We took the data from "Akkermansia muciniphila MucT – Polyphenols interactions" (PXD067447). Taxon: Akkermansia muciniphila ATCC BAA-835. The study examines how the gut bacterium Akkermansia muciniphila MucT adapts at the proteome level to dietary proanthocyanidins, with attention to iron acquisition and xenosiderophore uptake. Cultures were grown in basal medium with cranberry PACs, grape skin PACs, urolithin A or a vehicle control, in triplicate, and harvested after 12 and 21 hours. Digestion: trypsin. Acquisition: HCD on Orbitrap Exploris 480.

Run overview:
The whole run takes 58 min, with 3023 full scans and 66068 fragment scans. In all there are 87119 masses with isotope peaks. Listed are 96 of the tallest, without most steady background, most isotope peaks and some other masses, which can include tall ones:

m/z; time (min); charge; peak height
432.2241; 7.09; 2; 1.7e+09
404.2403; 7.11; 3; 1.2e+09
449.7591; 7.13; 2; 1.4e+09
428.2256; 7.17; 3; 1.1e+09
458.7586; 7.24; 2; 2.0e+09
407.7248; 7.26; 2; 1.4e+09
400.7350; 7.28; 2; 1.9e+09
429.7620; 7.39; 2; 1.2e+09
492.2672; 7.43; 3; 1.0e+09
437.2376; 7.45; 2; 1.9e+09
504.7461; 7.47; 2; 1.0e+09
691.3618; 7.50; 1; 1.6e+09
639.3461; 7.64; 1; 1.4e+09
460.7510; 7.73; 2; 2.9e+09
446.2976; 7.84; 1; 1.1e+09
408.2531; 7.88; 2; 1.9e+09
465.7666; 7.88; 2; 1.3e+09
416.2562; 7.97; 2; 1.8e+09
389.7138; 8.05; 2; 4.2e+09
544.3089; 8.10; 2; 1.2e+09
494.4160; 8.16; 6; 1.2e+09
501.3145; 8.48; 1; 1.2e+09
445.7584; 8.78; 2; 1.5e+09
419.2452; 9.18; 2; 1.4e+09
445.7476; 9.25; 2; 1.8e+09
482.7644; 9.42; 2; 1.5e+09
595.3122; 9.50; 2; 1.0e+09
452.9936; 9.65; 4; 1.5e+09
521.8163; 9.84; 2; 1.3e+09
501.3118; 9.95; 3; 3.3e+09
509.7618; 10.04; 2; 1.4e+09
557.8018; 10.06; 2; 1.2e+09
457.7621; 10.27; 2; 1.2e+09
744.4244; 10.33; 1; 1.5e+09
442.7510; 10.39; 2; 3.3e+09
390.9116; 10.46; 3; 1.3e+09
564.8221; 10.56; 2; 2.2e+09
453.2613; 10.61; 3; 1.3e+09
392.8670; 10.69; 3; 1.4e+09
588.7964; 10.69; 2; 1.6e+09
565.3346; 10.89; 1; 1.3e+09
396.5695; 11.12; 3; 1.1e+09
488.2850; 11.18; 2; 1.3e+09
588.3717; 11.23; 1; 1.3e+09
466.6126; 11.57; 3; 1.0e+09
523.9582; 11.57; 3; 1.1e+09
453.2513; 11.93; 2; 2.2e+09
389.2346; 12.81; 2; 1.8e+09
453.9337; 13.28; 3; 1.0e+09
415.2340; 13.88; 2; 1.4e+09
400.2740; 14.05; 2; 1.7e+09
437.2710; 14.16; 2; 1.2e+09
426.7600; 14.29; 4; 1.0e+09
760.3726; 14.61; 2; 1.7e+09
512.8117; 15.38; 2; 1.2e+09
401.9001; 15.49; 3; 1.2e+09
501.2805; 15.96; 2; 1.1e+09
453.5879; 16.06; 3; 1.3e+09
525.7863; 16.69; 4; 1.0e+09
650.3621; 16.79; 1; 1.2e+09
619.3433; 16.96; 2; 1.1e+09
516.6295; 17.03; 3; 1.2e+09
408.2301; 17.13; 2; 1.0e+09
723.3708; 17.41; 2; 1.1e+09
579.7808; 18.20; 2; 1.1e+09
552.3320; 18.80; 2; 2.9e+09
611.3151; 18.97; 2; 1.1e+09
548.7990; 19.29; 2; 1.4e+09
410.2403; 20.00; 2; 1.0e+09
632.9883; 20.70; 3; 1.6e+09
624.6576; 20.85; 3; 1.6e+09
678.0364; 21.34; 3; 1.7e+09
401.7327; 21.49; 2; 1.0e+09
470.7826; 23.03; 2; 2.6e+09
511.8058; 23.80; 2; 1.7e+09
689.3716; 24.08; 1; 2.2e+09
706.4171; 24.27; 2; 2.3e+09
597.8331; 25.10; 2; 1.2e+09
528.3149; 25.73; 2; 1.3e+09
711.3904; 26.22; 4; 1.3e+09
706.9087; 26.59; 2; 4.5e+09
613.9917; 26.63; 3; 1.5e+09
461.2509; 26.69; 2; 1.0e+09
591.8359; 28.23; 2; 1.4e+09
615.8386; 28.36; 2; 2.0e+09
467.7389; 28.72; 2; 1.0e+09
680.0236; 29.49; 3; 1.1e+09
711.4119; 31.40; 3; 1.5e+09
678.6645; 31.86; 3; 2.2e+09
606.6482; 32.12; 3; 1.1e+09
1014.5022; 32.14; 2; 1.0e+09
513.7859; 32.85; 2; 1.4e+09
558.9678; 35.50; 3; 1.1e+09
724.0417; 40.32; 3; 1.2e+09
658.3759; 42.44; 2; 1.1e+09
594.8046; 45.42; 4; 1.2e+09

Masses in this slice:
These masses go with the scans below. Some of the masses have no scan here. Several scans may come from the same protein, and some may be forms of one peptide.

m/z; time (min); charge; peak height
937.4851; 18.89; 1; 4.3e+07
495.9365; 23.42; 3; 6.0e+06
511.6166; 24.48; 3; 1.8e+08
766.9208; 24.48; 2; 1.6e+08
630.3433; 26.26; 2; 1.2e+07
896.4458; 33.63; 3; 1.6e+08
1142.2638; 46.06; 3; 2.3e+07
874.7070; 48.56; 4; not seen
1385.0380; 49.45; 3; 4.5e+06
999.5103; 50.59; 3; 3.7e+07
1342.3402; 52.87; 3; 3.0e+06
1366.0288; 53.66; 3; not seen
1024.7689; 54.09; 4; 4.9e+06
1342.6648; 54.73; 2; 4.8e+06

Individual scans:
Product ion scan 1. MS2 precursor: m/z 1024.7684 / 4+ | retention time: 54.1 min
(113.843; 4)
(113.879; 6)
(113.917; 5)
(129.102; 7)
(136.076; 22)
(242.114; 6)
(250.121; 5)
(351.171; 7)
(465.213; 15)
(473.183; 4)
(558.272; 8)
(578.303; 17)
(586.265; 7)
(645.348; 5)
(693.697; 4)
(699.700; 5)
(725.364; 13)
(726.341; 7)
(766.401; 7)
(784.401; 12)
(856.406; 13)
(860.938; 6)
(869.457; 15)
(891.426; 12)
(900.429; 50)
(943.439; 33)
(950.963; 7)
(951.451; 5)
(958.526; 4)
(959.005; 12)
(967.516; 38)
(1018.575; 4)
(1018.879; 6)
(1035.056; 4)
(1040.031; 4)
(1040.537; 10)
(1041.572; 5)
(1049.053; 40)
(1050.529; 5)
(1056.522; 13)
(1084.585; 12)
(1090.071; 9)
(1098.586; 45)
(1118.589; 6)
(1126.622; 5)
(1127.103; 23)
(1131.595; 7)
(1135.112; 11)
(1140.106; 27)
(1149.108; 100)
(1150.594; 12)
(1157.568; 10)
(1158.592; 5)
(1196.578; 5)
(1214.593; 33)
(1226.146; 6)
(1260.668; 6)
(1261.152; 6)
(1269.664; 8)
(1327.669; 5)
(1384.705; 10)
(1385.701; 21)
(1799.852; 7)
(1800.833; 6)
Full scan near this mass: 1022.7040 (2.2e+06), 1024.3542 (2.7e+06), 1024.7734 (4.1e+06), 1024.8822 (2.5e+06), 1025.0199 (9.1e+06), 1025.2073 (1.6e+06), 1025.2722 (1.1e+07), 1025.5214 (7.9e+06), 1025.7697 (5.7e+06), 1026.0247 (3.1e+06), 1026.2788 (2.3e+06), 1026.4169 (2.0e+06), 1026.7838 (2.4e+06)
Proposed peptide: QADWDAALRGVRLDGLPVYVTPGSC(+71.04)GLGTLSMFLNTCK (fairly confident, 90%)
Annotated peaks:
mz,ion
250.121,y2
351.171,y3
465.213,y4
578.303,y5
725.364,y6
856.406,y7
943.439,y8
1056.522,y9
1157.568,y10
1214.593,y11
1327.669,y12
1384.705,y13
1799.852,y17
900.429,y17²⁺
950.963,y18²⁺
784.401,b14²⁺
869.457,b16²⁺
967.516,b18²⁺
645.348,b18³⁺
1049.053,b19²⁺
699.700,b19³⁺
1098.586,b20²⁺
1149.108,b21²⁺
766.401,b21³⁺
1226.146,b23²⁺
1269.664,b24²⁺
129.102,y1-H2O
1196.578,y11-H2O
891.426,y17-H2O²⁺
860.938,b16-NH3²⁺
959.005,b18-NH3²⁺
1040.031,b19-H2O²⁺
1040.537,b19-NH3²⁺
1090.071,b20-NH3²⁺
1140.106,b21-H2O²⁺
1260.668,b24-H2O²⁺
1261.152,b24-NH3²⁺
242.114,internal-PGS
473.183,internal-PGSC(+71.04)G
586.265,internal-PGSC(+71.04)GL
136.076,immonium Y

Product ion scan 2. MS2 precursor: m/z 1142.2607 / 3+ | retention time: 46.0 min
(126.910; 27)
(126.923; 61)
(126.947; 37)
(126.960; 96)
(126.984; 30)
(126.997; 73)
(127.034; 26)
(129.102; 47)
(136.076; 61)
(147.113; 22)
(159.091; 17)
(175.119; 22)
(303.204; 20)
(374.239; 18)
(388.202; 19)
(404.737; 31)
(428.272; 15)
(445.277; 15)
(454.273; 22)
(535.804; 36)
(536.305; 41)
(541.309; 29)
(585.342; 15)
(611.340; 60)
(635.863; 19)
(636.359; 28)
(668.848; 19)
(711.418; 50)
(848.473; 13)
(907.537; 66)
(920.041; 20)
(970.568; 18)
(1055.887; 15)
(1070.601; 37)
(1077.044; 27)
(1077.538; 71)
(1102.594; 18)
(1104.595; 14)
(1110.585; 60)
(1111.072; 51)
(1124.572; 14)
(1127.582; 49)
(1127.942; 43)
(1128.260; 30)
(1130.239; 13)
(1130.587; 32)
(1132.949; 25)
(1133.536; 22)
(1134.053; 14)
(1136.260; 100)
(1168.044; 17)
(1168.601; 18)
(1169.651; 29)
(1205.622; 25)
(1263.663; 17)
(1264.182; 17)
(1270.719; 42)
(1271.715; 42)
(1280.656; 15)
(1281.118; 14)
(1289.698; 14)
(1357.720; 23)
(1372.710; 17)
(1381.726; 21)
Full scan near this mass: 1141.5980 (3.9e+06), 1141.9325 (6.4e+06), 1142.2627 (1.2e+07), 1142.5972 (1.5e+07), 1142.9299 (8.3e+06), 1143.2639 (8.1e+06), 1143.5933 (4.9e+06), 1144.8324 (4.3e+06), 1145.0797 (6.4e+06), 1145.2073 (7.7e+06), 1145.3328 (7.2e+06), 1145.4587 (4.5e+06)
Proposed peptide: GVRLDGLPVYVTPGSCGLGTLSMFLNTCKAAGVK (fairly confident, 90%)
Annotated peaks:
mz,ion
147.113,y1
303.204,y3
374.239,y4
445.277,y5
541.309,b5
711.418,b7
404.737,b8²⁺
907.537,b9
454.273,b9²⁺
1070.601,b10
535.804,b10²⁺
585.342,b11²⁺
1270.719,b12
635.863,b12²⁺
129.102,a2
1136.260,p-H2O³⁺
136.076,immonium Y
536.305,b10²⁺ 13C
636.359,b12²⁺ 13C
1271.715,b12 13C

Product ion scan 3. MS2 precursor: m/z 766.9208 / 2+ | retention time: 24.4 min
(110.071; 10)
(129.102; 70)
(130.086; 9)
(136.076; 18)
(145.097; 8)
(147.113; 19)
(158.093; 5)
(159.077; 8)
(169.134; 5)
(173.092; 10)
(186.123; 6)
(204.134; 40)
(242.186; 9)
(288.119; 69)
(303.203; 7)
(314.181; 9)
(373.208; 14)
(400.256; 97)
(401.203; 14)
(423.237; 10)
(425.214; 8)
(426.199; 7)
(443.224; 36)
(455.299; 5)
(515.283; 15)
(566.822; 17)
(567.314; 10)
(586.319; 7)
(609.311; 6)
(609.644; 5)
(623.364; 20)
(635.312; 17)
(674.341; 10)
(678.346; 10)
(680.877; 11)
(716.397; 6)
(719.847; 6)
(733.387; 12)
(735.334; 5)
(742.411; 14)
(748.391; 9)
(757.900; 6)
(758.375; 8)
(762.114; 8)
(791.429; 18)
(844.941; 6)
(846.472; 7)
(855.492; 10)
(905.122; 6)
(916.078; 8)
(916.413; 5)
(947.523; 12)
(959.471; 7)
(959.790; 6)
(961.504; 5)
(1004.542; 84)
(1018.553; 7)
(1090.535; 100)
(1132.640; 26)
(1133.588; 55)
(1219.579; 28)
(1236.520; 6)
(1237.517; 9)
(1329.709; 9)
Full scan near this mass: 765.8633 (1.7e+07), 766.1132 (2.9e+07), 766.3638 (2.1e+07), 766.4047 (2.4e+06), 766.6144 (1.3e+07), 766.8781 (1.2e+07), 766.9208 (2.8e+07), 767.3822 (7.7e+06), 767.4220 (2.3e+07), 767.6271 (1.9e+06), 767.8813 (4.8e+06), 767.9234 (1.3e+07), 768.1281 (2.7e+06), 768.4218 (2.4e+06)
Proposed peptide: TADLKGGVLYDPVGK (confident, 99%)
Annotated peaks:
mz,ion
147.113,y1
204.134,y2
303.203,y3
400.256,y4
515.283,y5
678.346,y6
791.429,y7
947.523,y9
1004.542,y10
1132.640,y11
566.822,y11²⁺
623.364,y12²⁺
680.877,y13²⁺
716.397,y14²⁺
173.092,b2
288.119,b3
401.203,b4
586.319,b6
742.411,b8
855.492,b9
1018.553,b10
1133.588,b11
1329.709,b13
129.102,y1-H2O
130.086,y1-NH3
186.123,y2-H2O
145.097,a2
373.208,a4
242.186,internal-LK
136.076,immonium Y
Probable co-eluting peptide: NAKEPNMLPDTFR [z=2] - b3 314.181, y3 423.237, b4 443.224, y5 635.312, y9 1090.535, y10 1219.579

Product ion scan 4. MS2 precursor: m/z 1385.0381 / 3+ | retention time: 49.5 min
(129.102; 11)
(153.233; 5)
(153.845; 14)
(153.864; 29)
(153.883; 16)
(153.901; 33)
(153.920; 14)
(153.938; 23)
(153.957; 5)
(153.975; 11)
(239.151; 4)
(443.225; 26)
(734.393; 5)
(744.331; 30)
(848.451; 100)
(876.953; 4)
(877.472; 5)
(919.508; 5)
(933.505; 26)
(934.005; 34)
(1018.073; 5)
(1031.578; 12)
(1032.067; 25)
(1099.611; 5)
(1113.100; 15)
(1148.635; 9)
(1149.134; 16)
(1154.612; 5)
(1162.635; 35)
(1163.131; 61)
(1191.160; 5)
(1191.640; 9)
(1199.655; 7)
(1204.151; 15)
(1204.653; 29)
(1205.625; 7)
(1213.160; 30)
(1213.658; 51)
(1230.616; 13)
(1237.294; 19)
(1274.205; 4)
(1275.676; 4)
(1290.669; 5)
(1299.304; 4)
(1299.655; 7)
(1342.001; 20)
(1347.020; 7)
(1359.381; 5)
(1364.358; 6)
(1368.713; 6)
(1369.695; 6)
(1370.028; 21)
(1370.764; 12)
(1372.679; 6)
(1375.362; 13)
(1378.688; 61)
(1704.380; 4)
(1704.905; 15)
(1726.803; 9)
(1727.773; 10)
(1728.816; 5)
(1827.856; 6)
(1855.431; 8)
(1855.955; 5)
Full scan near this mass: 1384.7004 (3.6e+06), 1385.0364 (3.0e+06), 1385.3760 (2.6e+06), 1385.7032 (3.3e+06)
Proposed peptide: KQADWDAALRGVRLDGLPVYVTPGSCGLGTLSMFLNTCK (fairly confident, 90%)
Annotated peaks:
mz,ion
1728.816,y17
1855.955,y35²⁺
1299.655,y37³⁺
443.225,b4
744.331,b6
734.393,b13²⁺
848.451,b15²⁺
876.953,b16²⁺
933.505,b17²⁺
1031.578,b19²⁺
1113.100,b20²⁺
1162.635,b21²⁺
1213.160,b22²⁺
129.102,y1-H2O
239.151,b2-H2O
1204.151,b22-H2O²⁺
1204.653,b22-NH3²⁺
934.005,b17²⁺ 13C
1163.131,b21²⁺ 13C
1213.658,b22²⁺ 13C

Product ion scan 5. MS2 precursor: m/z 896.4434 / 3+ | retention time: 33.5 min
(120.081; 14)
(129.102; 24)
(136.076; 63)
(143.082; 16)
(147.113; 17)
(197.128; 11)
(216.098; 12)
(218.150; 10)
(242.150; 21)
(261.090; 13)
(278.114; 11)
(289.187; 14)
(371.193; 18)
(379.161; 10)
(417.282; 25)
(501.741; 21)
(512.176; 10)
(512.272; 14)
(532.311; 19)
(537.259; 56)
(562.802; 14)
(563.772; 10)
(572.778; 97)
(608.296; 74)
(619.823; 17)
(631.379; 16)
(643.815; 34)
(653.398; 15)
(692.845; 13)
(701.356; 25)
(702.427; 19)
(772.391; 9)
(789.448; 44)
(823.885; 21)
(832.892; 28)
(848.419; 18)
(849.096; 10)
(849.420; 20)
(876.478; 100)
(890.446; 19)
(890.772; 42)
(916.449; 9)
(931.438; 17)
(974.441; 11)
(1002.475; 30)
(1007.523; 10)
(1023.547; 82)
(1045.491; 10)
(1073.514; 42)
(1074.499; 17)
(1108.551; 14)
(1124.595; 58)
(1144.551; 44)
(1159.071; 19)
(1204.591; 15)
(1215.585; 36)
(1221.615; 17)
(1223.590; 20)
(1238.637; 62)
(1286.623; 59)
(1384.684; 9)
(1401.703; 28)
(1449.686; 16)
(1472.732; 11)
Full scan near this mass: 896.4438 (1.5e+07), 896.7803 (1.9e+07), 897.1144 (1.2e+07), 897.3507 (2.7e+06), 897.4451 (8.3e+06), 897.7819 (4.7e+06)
Proposed peptide: not identified

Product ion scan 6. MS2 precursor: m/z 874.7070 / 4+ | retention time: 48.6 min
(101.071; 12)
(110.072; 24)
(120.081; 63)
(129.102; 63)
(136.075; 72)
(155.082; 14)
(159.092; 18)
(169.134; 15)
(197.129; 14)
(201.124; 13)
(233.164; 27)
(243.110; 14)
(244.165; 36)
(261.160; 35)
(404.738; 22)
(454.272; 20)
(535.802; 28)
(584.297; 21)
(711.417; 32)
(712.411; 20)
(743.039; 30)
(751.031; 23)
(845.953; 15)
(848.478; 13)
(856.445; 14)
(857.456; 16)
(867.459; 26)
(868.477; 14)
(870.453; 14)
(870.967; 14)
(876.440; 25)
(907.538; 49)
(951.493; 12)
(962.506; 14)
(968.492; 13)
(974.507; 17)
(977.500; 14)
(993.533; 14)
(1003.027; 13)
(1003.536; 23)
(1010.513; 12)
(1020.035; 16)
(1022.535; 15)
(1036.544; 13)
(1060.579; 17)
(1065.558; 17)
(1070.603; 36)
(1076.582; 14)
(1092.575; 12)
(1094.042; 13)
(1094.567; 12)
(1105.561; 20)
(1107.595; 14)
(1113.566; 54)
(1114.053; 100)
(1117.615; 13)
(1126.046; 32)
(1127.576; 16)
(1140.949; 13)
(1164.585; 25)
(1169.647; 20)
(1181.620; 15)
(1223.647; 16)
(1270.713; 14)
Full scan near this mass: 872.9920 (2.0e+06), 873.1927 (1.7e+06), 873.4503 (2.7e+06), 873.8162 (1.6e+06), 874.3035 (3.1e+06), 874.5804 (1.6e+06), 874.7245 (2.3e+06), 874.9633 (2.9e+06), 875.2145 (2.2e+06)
Proposed peptide: GVRLDGLPVYVTPGSCGLGTLSMFLNTC(+71.04)KAAGVK (doubtful, 35%); something unlisted (leaning, 65%)
Annotated peaks:
mz,ion
848.478,y8
962.506,y9
856.445,y16²⁺
1113.566,y22²⁺
711.417,b7
404.738,b8²⁺
907.538,b9
454.272,b9²⁺
1070.603,b10
535.802,b10²⁺
1169.647,b11
1270.713,b12
1020.035,b21-NH3²⁺
129.102,a2
870.453,p-NH3⁴⁺
120.081,immonium F
136.075,immonium Y

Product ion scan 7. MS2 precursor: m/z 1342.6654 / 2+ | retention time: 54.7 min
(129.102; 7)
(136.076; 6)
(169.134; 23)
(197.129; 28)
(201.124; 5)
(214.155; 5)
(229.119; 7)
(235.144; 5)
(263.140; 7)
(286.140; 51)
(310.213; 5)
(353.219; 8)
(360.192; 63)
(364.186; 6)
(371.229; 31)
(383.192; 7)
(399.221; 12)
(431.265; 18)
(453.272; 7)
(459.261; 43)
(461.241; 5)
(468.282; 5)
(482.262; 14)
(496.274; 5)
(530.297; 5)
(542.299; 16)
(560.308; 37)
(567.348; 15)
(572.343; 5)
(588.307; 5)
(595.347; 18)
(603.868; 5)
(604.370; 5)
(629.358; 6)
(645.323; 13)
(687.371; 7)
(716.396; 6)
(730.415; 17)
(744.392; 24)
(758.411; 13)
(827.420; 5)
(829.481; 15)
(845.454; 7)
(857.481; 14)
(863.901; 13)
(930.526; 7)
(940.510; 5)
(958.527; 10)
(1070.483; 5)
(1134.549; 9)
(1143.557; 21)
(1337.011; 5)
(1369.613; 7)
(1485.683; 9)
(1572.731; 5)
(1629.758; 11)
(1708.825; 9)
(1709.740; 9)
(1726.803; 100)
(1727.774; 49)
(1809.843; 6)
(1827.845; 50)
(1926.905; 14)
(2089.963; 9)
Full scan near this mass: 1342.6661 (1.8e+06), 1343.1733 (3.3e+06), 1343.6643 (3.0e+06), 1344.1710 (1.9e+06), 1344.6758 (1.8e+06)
Proposed peptide: LDGLPVYVTPGSCGLGT(-18.01)LSM(+15.99)FLNTCK (doubtful, 15%); LDGLPVYVTPGSCGLGTLSM(+15.99)FLNT(-18.01)CK (doubtful, 10%); LDGLPVYVTPGSCGLGTLS(-18.01)M(+15.99)FLNTCK (doubtful, 5%); something unlisted (leaning, 70%)
Annotated peaks (best match):
mz,ion
1485.683,y14
1572.731,y15
1629.758,y16
1726.803,y17
863.901,y17²⁺
1827.845,y18
1926.905,y19
2089.963,y20
1143.557,y22²⁺
229.119,b2
286.140,b3
399.221,b4
496.274,b5
595.347,b6
758.411,b7
857.481,b8
958.527,b9
129.102,y1-H2O
1809.843,y18-H2O
1134.549,y22-H2O²⁺
940.510,b9-H2O
201.124,a2
371.229,a4
468.282,a5
567.348,a6
730.415,a7
829.481,a8
930.526,a9
169.134,internal-PV-CO
197.129,internal-PV
235.144,internal-VY-CO
263.140,internal-VY
310.213,internal-LPV
360.192,internal-PVY
364.186,internal-YVT
383.192,internal-DGLP
459.261,internal-PVYV
461.241,internal-YVTP
560.308,internal-PVYVT
136.076,immonium Y

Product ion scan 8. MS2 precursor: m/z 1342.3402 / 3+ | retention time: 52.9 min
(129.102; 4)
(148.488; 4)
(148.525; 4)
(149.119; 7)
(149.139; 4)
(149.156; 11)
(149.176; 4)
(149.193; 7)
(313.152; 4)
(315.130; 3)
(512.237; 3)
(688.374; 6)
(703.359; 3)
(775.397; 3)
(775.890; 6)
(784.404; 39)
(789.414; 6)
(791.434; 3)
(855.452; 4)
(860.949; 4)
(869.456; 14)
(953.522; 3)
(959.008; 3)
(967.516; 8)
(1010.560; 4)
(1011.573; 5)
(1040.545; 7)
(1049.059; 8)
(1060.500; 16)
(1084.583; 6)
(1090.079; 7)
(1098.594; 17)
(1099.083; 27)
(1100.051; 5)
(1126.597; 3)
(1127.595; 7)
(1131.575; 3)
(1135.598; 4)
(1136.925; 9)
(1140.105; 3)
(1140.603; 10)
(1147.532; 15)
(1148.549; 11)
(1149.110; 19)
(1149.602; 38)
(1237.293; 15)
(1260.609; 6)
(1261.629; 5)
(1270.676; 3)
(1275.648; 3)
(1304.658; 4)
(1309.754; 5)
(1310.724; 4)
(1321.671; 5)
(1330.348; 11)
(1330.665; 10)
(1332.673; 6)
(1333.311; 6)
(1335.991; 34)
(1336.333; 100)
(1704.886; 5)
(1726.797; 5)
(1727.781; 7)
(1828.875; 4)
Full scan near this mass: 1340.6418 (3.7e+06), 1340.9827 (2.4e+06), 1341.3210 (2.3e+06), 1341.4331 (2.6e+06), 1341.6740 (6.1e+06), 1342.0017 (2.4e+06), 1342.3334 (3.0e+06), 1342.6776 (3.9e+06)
Compared with scan 1, the neutral mass is about 71.05 Da lighter. Shared peaks include scan 1's b14²⁺, b16²⁺, b18²⁺ and b21²⁺.
Proposed peptide: QADWDAALRGVRLDGLPVYVTPGSCGLGTLSMFLNTCK (tentative, 60%); something unlisted (tentative, 40%)
Annotated peaks:
mz,ion
315.130,b3
784.404,b14²⁺
869.456,b16²⁺
967.516,b18²⁺
1149.110,b21²⁺
129.102,y1-H2O
1321.671,b12-H2O
775.397,b14-H2O²⁺
775.890,b14-NH3²⁺
860.949,b16-NH3²⁺
959.008,b18-NH3²⁺
1040.545,b19-NH3²⁺
1090.079,b20-NH3²⁺
1140.105,b21-H2O²⁺
1140.603,b21-NH3²⁺
1336.333,p-H2O³⁺
1149.602,b21²⁺ 13C

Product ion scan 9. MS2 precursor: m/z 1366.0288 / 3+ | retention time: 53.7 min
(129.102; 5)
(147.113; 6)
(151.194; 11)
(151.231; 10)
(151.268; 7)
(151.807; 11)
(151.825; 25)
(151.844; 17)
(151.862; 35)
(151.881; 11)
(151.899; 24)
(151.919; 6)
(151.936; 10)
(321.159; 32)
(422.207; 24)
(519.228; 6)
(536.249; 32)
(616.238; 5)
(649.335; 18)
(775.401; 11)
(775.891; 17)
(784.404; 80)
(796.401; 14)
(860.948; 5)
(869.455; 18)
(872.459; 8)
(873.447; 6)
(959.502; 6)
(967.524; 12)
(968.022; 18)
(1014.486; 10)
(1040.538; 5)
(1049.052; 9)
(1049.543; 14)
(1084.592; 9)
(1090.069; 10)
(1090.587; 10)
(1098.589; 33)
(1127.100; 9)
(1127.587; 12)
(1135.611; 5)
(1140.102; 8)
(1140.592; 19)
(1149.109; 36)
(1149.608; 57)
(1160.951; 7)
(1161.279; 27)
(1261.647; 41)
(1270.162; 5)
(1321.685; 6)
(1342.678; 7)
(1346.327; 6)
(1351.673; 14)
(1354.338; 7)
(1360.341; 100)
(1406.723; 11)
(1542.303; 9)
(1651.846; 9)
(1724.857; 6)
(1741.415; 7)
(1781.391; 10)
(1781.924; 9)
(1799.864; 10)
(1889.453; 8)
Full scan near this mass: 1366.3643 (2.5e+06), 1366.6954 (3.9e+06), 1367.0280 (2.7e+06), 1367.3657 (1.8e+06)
Proposed peptide: QADWDAALRGVRLDGLPVYVTPGSCGLGTLSMFLNTC(+71.04)K (tentative, 40%); something unlisted (tentative, 60%)
Annotated peaks:
mz,ion
147.113,y1
321.159,y2
422.207,y3
536.249,y4
649.335,y5
796.401,y6
1014.486,y8
1799.864,y17
616.238,b5
784.404,b14²⁺
869.455,b16²⁺
967.524,b18²⁺
1049.052,b19²⁺
1098.589,b20²⁺
1149.109,b21²⁺
129.102,y1-H2O
519.228,y4-NH3
1321.685,b12-H2O
775.401,b14-H2O²⁺
775.891,b14-NH3²⁺
860.948,b16-NH3²⁺
1040.538,b19-NH3²⁺
1090.069,b20-NH3²⁺
1140.102,b21-H2O²⁺
1140.592,b21-NH3²⁺
1360.341,p-NH3³⁺
968.022,b18²⁺ 13C
1149.608,b21²⁺ 13C

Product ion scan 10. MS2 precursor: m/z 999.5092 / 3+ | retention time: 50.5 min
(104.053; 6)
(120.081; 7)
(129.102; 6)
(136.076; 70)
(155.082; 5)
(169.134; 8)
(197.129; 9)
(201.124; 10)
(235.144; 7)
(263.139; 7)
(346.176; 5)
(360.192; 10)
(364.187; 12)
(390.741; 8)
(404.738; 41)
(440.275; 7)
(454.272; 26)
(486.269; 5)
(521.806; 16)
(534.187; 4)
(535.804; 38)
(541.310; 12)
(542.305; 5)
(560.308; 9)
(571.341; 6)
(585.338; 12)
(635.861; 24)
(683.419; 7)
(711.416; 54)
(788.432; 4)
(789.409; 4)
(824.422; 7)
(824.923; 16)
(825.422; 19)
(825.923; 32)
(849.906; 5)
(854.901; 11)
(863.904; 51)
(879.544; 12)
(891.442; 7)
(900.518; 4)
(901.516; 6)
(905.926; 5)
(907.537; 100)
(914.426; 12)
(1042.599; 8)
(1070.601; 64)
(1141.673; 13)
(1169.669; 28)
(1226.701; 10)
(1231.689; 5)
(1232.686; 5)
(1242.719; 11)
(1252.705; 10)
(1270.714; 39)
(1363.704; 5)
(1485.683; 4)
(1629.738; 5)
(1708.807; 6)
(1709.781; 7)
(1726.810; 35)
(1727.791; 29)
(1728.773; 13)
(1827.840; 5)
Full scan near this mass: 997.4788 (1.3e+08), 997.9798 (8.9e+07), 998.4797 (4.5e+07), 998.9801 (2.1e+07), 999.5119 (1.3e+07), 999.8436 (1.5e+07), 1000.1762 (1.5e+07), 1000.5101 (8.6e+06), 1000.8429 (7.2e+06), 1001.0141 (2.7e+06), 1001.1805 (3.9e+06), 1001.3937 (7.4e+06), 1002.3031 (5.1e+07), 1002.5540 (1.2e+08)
Proposed peptide: GVRLDGLPVYVTPGSCGLGT(-18.01)LSM(+15.99)FLNTCK (doubtful, 15%); GVRLDGLPVYVTPGSCGLGTLSM(+15.99)FLNT(-18.01)CK (doubtful, 10%); GVRLDGLPVYVTPGSCGLGTLS(-18.01)M(+15.99)FLNTCK (doubtful, 5%); something unlisted (leaning, 70%)
Annotated peaks (best match):
mz,ion
1485.683,y14
1629.738,y16
1726.810,y17
863.904,y17²⁺
1827.840,y18
914.426,y18²⁺
541.310,b5
711.416,b7
404.738,b8²⁺
907.537,b9
454.272,b9²⁺
1070.601,b10
535.804,b10²⁺
1169.669,b11
585.338,b11²⁺
1270.714,b12
635.861,b12²⁺
1709.781,y17-NH3
854.901,y17-H2O²⁺
1252.705,b12-H2O
129.102,a2
683.419,a7
879.544,a9
1042.599,a10
1141.673,a11
1242.719,a12
155.082,internal-PG
169.134,internal-PV-CO
197.129,internal-PV
201.124,internal-VT
235.144,internal-VY-CO
263.139,internal-VY
346.176,internal-YVT-H2O
360.192,internal-PVY
364.187,internal-YVT
560.308,internal-PVYVT
104.053,immonium M
120.081,immonium F
136.076,immonium Y

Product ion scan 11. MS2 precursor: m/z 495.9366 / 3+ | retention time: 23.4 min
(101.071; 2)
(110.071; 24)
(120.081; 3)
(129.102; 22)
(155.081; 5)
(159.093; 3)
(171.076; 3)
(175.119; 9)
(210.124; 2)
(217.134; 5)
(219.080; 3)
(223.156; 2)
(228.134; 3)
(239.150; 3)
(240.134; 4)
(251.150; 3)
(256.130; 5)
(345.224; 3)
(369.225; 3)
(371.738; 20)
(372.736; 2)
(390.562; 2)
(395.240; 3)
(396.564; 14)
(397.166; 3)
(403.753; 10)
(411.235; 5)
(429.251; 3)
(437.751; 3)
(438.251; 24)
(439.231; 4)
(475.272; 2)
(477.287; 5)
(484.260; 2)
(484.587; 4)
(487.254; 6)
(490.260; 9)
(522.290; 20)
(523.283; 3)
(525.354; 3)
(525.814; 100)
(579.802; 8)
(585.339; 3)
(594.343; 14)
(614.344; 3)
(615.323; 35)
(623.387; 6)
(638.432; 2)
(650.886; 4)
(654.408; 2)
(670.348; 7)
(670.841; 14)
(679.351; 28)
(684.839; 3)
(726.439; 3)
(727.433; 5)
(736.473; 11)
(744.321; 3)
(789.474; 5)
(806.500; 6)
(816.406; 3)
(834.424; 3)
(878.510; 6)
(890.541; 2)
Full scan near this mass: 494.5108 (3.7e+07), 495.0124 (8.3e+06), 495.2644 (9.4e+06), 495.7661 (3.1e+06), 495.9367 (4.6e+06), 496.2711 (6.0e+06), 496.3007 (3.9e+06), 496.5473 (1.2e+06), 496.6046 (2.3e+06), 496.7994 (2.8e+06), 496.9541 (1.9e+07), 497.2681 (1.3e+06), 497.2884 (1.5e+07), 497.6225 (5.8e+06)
Proposed peptide: KQADWDAALRGVR (confident, 99%)
Annotated peaks:
mz,ion
175.119,y1
371.738,y7²⁺
429.251,y8²⁺
522.290,y9²⁺
579.802,y10²⁺
615.323,y11²⁺
679.351,y12²⁺
654.408,y6-NH3
670.348,y12-H2O²⁺
670.841,y12-NH3²⁺
239.150,b2-H2O
240.134,b2-NH3
120.081,b2-H2O²⁺
490.260,p-NH3³⁺
101.071,immonium Q
159.093,immonium W

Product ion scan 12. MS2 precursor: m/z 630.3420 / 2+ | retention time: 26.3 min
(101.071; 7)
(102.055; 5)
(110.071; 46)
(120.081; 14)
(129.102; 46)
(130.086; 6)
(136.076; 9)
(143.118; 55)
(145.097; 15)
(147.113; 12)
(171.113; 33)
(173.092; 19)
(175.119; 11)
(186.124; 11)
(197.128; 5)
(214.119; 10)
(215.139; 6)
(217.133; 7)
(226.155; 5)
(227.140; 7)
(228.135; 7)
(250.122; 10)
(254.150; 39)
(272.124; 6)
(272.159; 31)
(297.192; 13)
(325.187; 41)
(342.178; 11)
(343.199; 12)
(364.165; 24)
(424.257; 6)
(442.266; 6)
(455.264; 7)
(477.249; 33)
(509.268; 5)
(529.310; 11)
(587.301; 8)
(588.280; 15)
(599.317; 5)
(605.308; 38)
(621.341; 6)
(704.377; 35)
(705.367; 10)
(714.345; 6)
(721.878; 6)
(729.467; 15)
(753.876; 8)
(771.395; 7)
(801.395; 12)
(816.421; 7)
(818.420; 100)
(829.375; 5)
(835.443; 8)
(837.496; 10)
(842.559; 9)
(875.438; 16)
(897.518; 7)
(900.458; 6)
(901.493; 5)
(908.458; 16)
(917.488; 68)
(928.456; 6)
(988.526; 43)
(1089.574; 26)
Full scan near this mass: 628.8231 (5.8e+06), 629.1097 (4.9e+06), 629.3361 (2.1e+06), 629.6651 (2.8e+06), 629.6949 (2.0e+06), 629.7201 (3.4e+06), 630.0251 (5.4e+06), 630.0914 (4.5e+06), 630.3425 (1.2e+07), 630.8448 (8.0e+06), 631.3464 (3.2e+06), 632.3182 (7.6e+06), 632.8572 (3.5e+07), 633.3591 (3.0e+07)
Proposed peptide: GLTAVNVQLNCK (confident, 99%)
Annotated peaks:
mz,ion
147.113,y1
250.122,y2
364.165,y3
477.249,y4
605.308,y5
704.377,y6
818.420,y7
917.488,y8
988.526,y9
1089.574,y10
171.113,b2
272.159,b3
343.199,b4
442.266,b5
129.102,y1-H2O
130.086,y1-NH3
588.280,y5-NH3
801.395,y7-NH3
900.458,y8-NH3
254.150,b3-H2O
325.187,b4-H2O
424.257,b5-H2O
143.118,a2
621.341,p-H2O²⁺
145.097,internal-TA-CO
173.092,internal-TA
186.124,internal-VN-CO
197.128,internal-LT-H2O
214.119,internal-VN
215.139,internal-LT
228.135,internal-VQ
342.178,internal-NVQ
455.264,internal-NVQL
101.071,immonium Q

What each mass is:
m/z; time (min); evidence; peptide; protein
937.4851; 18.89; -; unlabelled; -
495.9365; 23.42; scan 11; KQADWDAALRGVR; Methylmalonyl-CoA mutase (B2UNS9)
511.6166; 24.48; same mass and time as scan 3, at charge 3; TADLKGGVLYDPVGK; Methylmalonyl-CoA mutase (B2UNS9)
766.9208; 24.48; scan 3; TADLKGGVLYDPVGK; Methylmalonyl-CoA mutase (B2UNS9)
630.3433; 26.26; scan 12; GLTAVNVQLNCK; Methylmalonyl-CoA mutase (B2UNS9)
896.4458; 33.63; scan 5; unlabelled; -
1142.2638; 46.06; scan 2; GVRLDGLPVYVTPGSCGLGTLSMFLNTCKAAGVK; Methylmalonyl-CoA mutase (B2UNS9)
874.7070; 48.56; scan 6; GVRLDGLPVYVTPGSCGLGTLSMFLNTC(+71.04)KAAGVK (only a guess); Methylmalonyl-CoA mutase (B2UNS9), if the peptide is right
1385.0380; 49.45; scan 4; KQADWDAALRGVRLDGLPVYVTPGSCGLGTLSMFLNTCK; Methylmalonyl-CoA mutase (B2UNS9)
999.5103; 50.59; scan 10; GVRLDGLPVYVTPGSCGLGT(-18.01)LSM(+15.99)FLNTCK (only a guess); Methylmalonyl-CoA mutase (B2UNS9), if the peptide is right
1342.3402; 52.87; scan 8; QADWDAALRGVRLDGLPVYVTPGSCGLGTLSMFLNTCK (uncertain); Methylmalonyl-CoA mutase (B2UNS9), if the peptide is right
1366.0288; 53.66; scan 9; QADWDAALRGVRLDGLPVYVTPGSCGLGTLSMFLNTC(+71.04)K (only a guess); Methylmalonyl-CoA mutase (B2UNS9), if the peptide is right
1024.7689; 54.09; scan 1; QADWDAALRGVRLDGLPVYVTPGSC(+71.04)GLGTLSMFLNTCK; Methylmalonyl-CoA mutase (B2UNS9)
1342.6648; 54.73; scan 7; LDGLPVYVTPGSCGLGT(-18.01)LSM(+15.99)FLNTCK (only a guess); Methylmalonyl-CoA mutase (B2UNS9), if the peptide is right

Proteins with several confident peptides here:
- Scans 1, 2, 3, 4, 11 and 12: 6 peptides of Methylmalonyl-CoA mutase (Amuc_1984, B2UNS9). These scans cover residues 112-123 and 130-188 of its 684 residues. Scans 6, 7, 8, 9 and 10 may belong here too.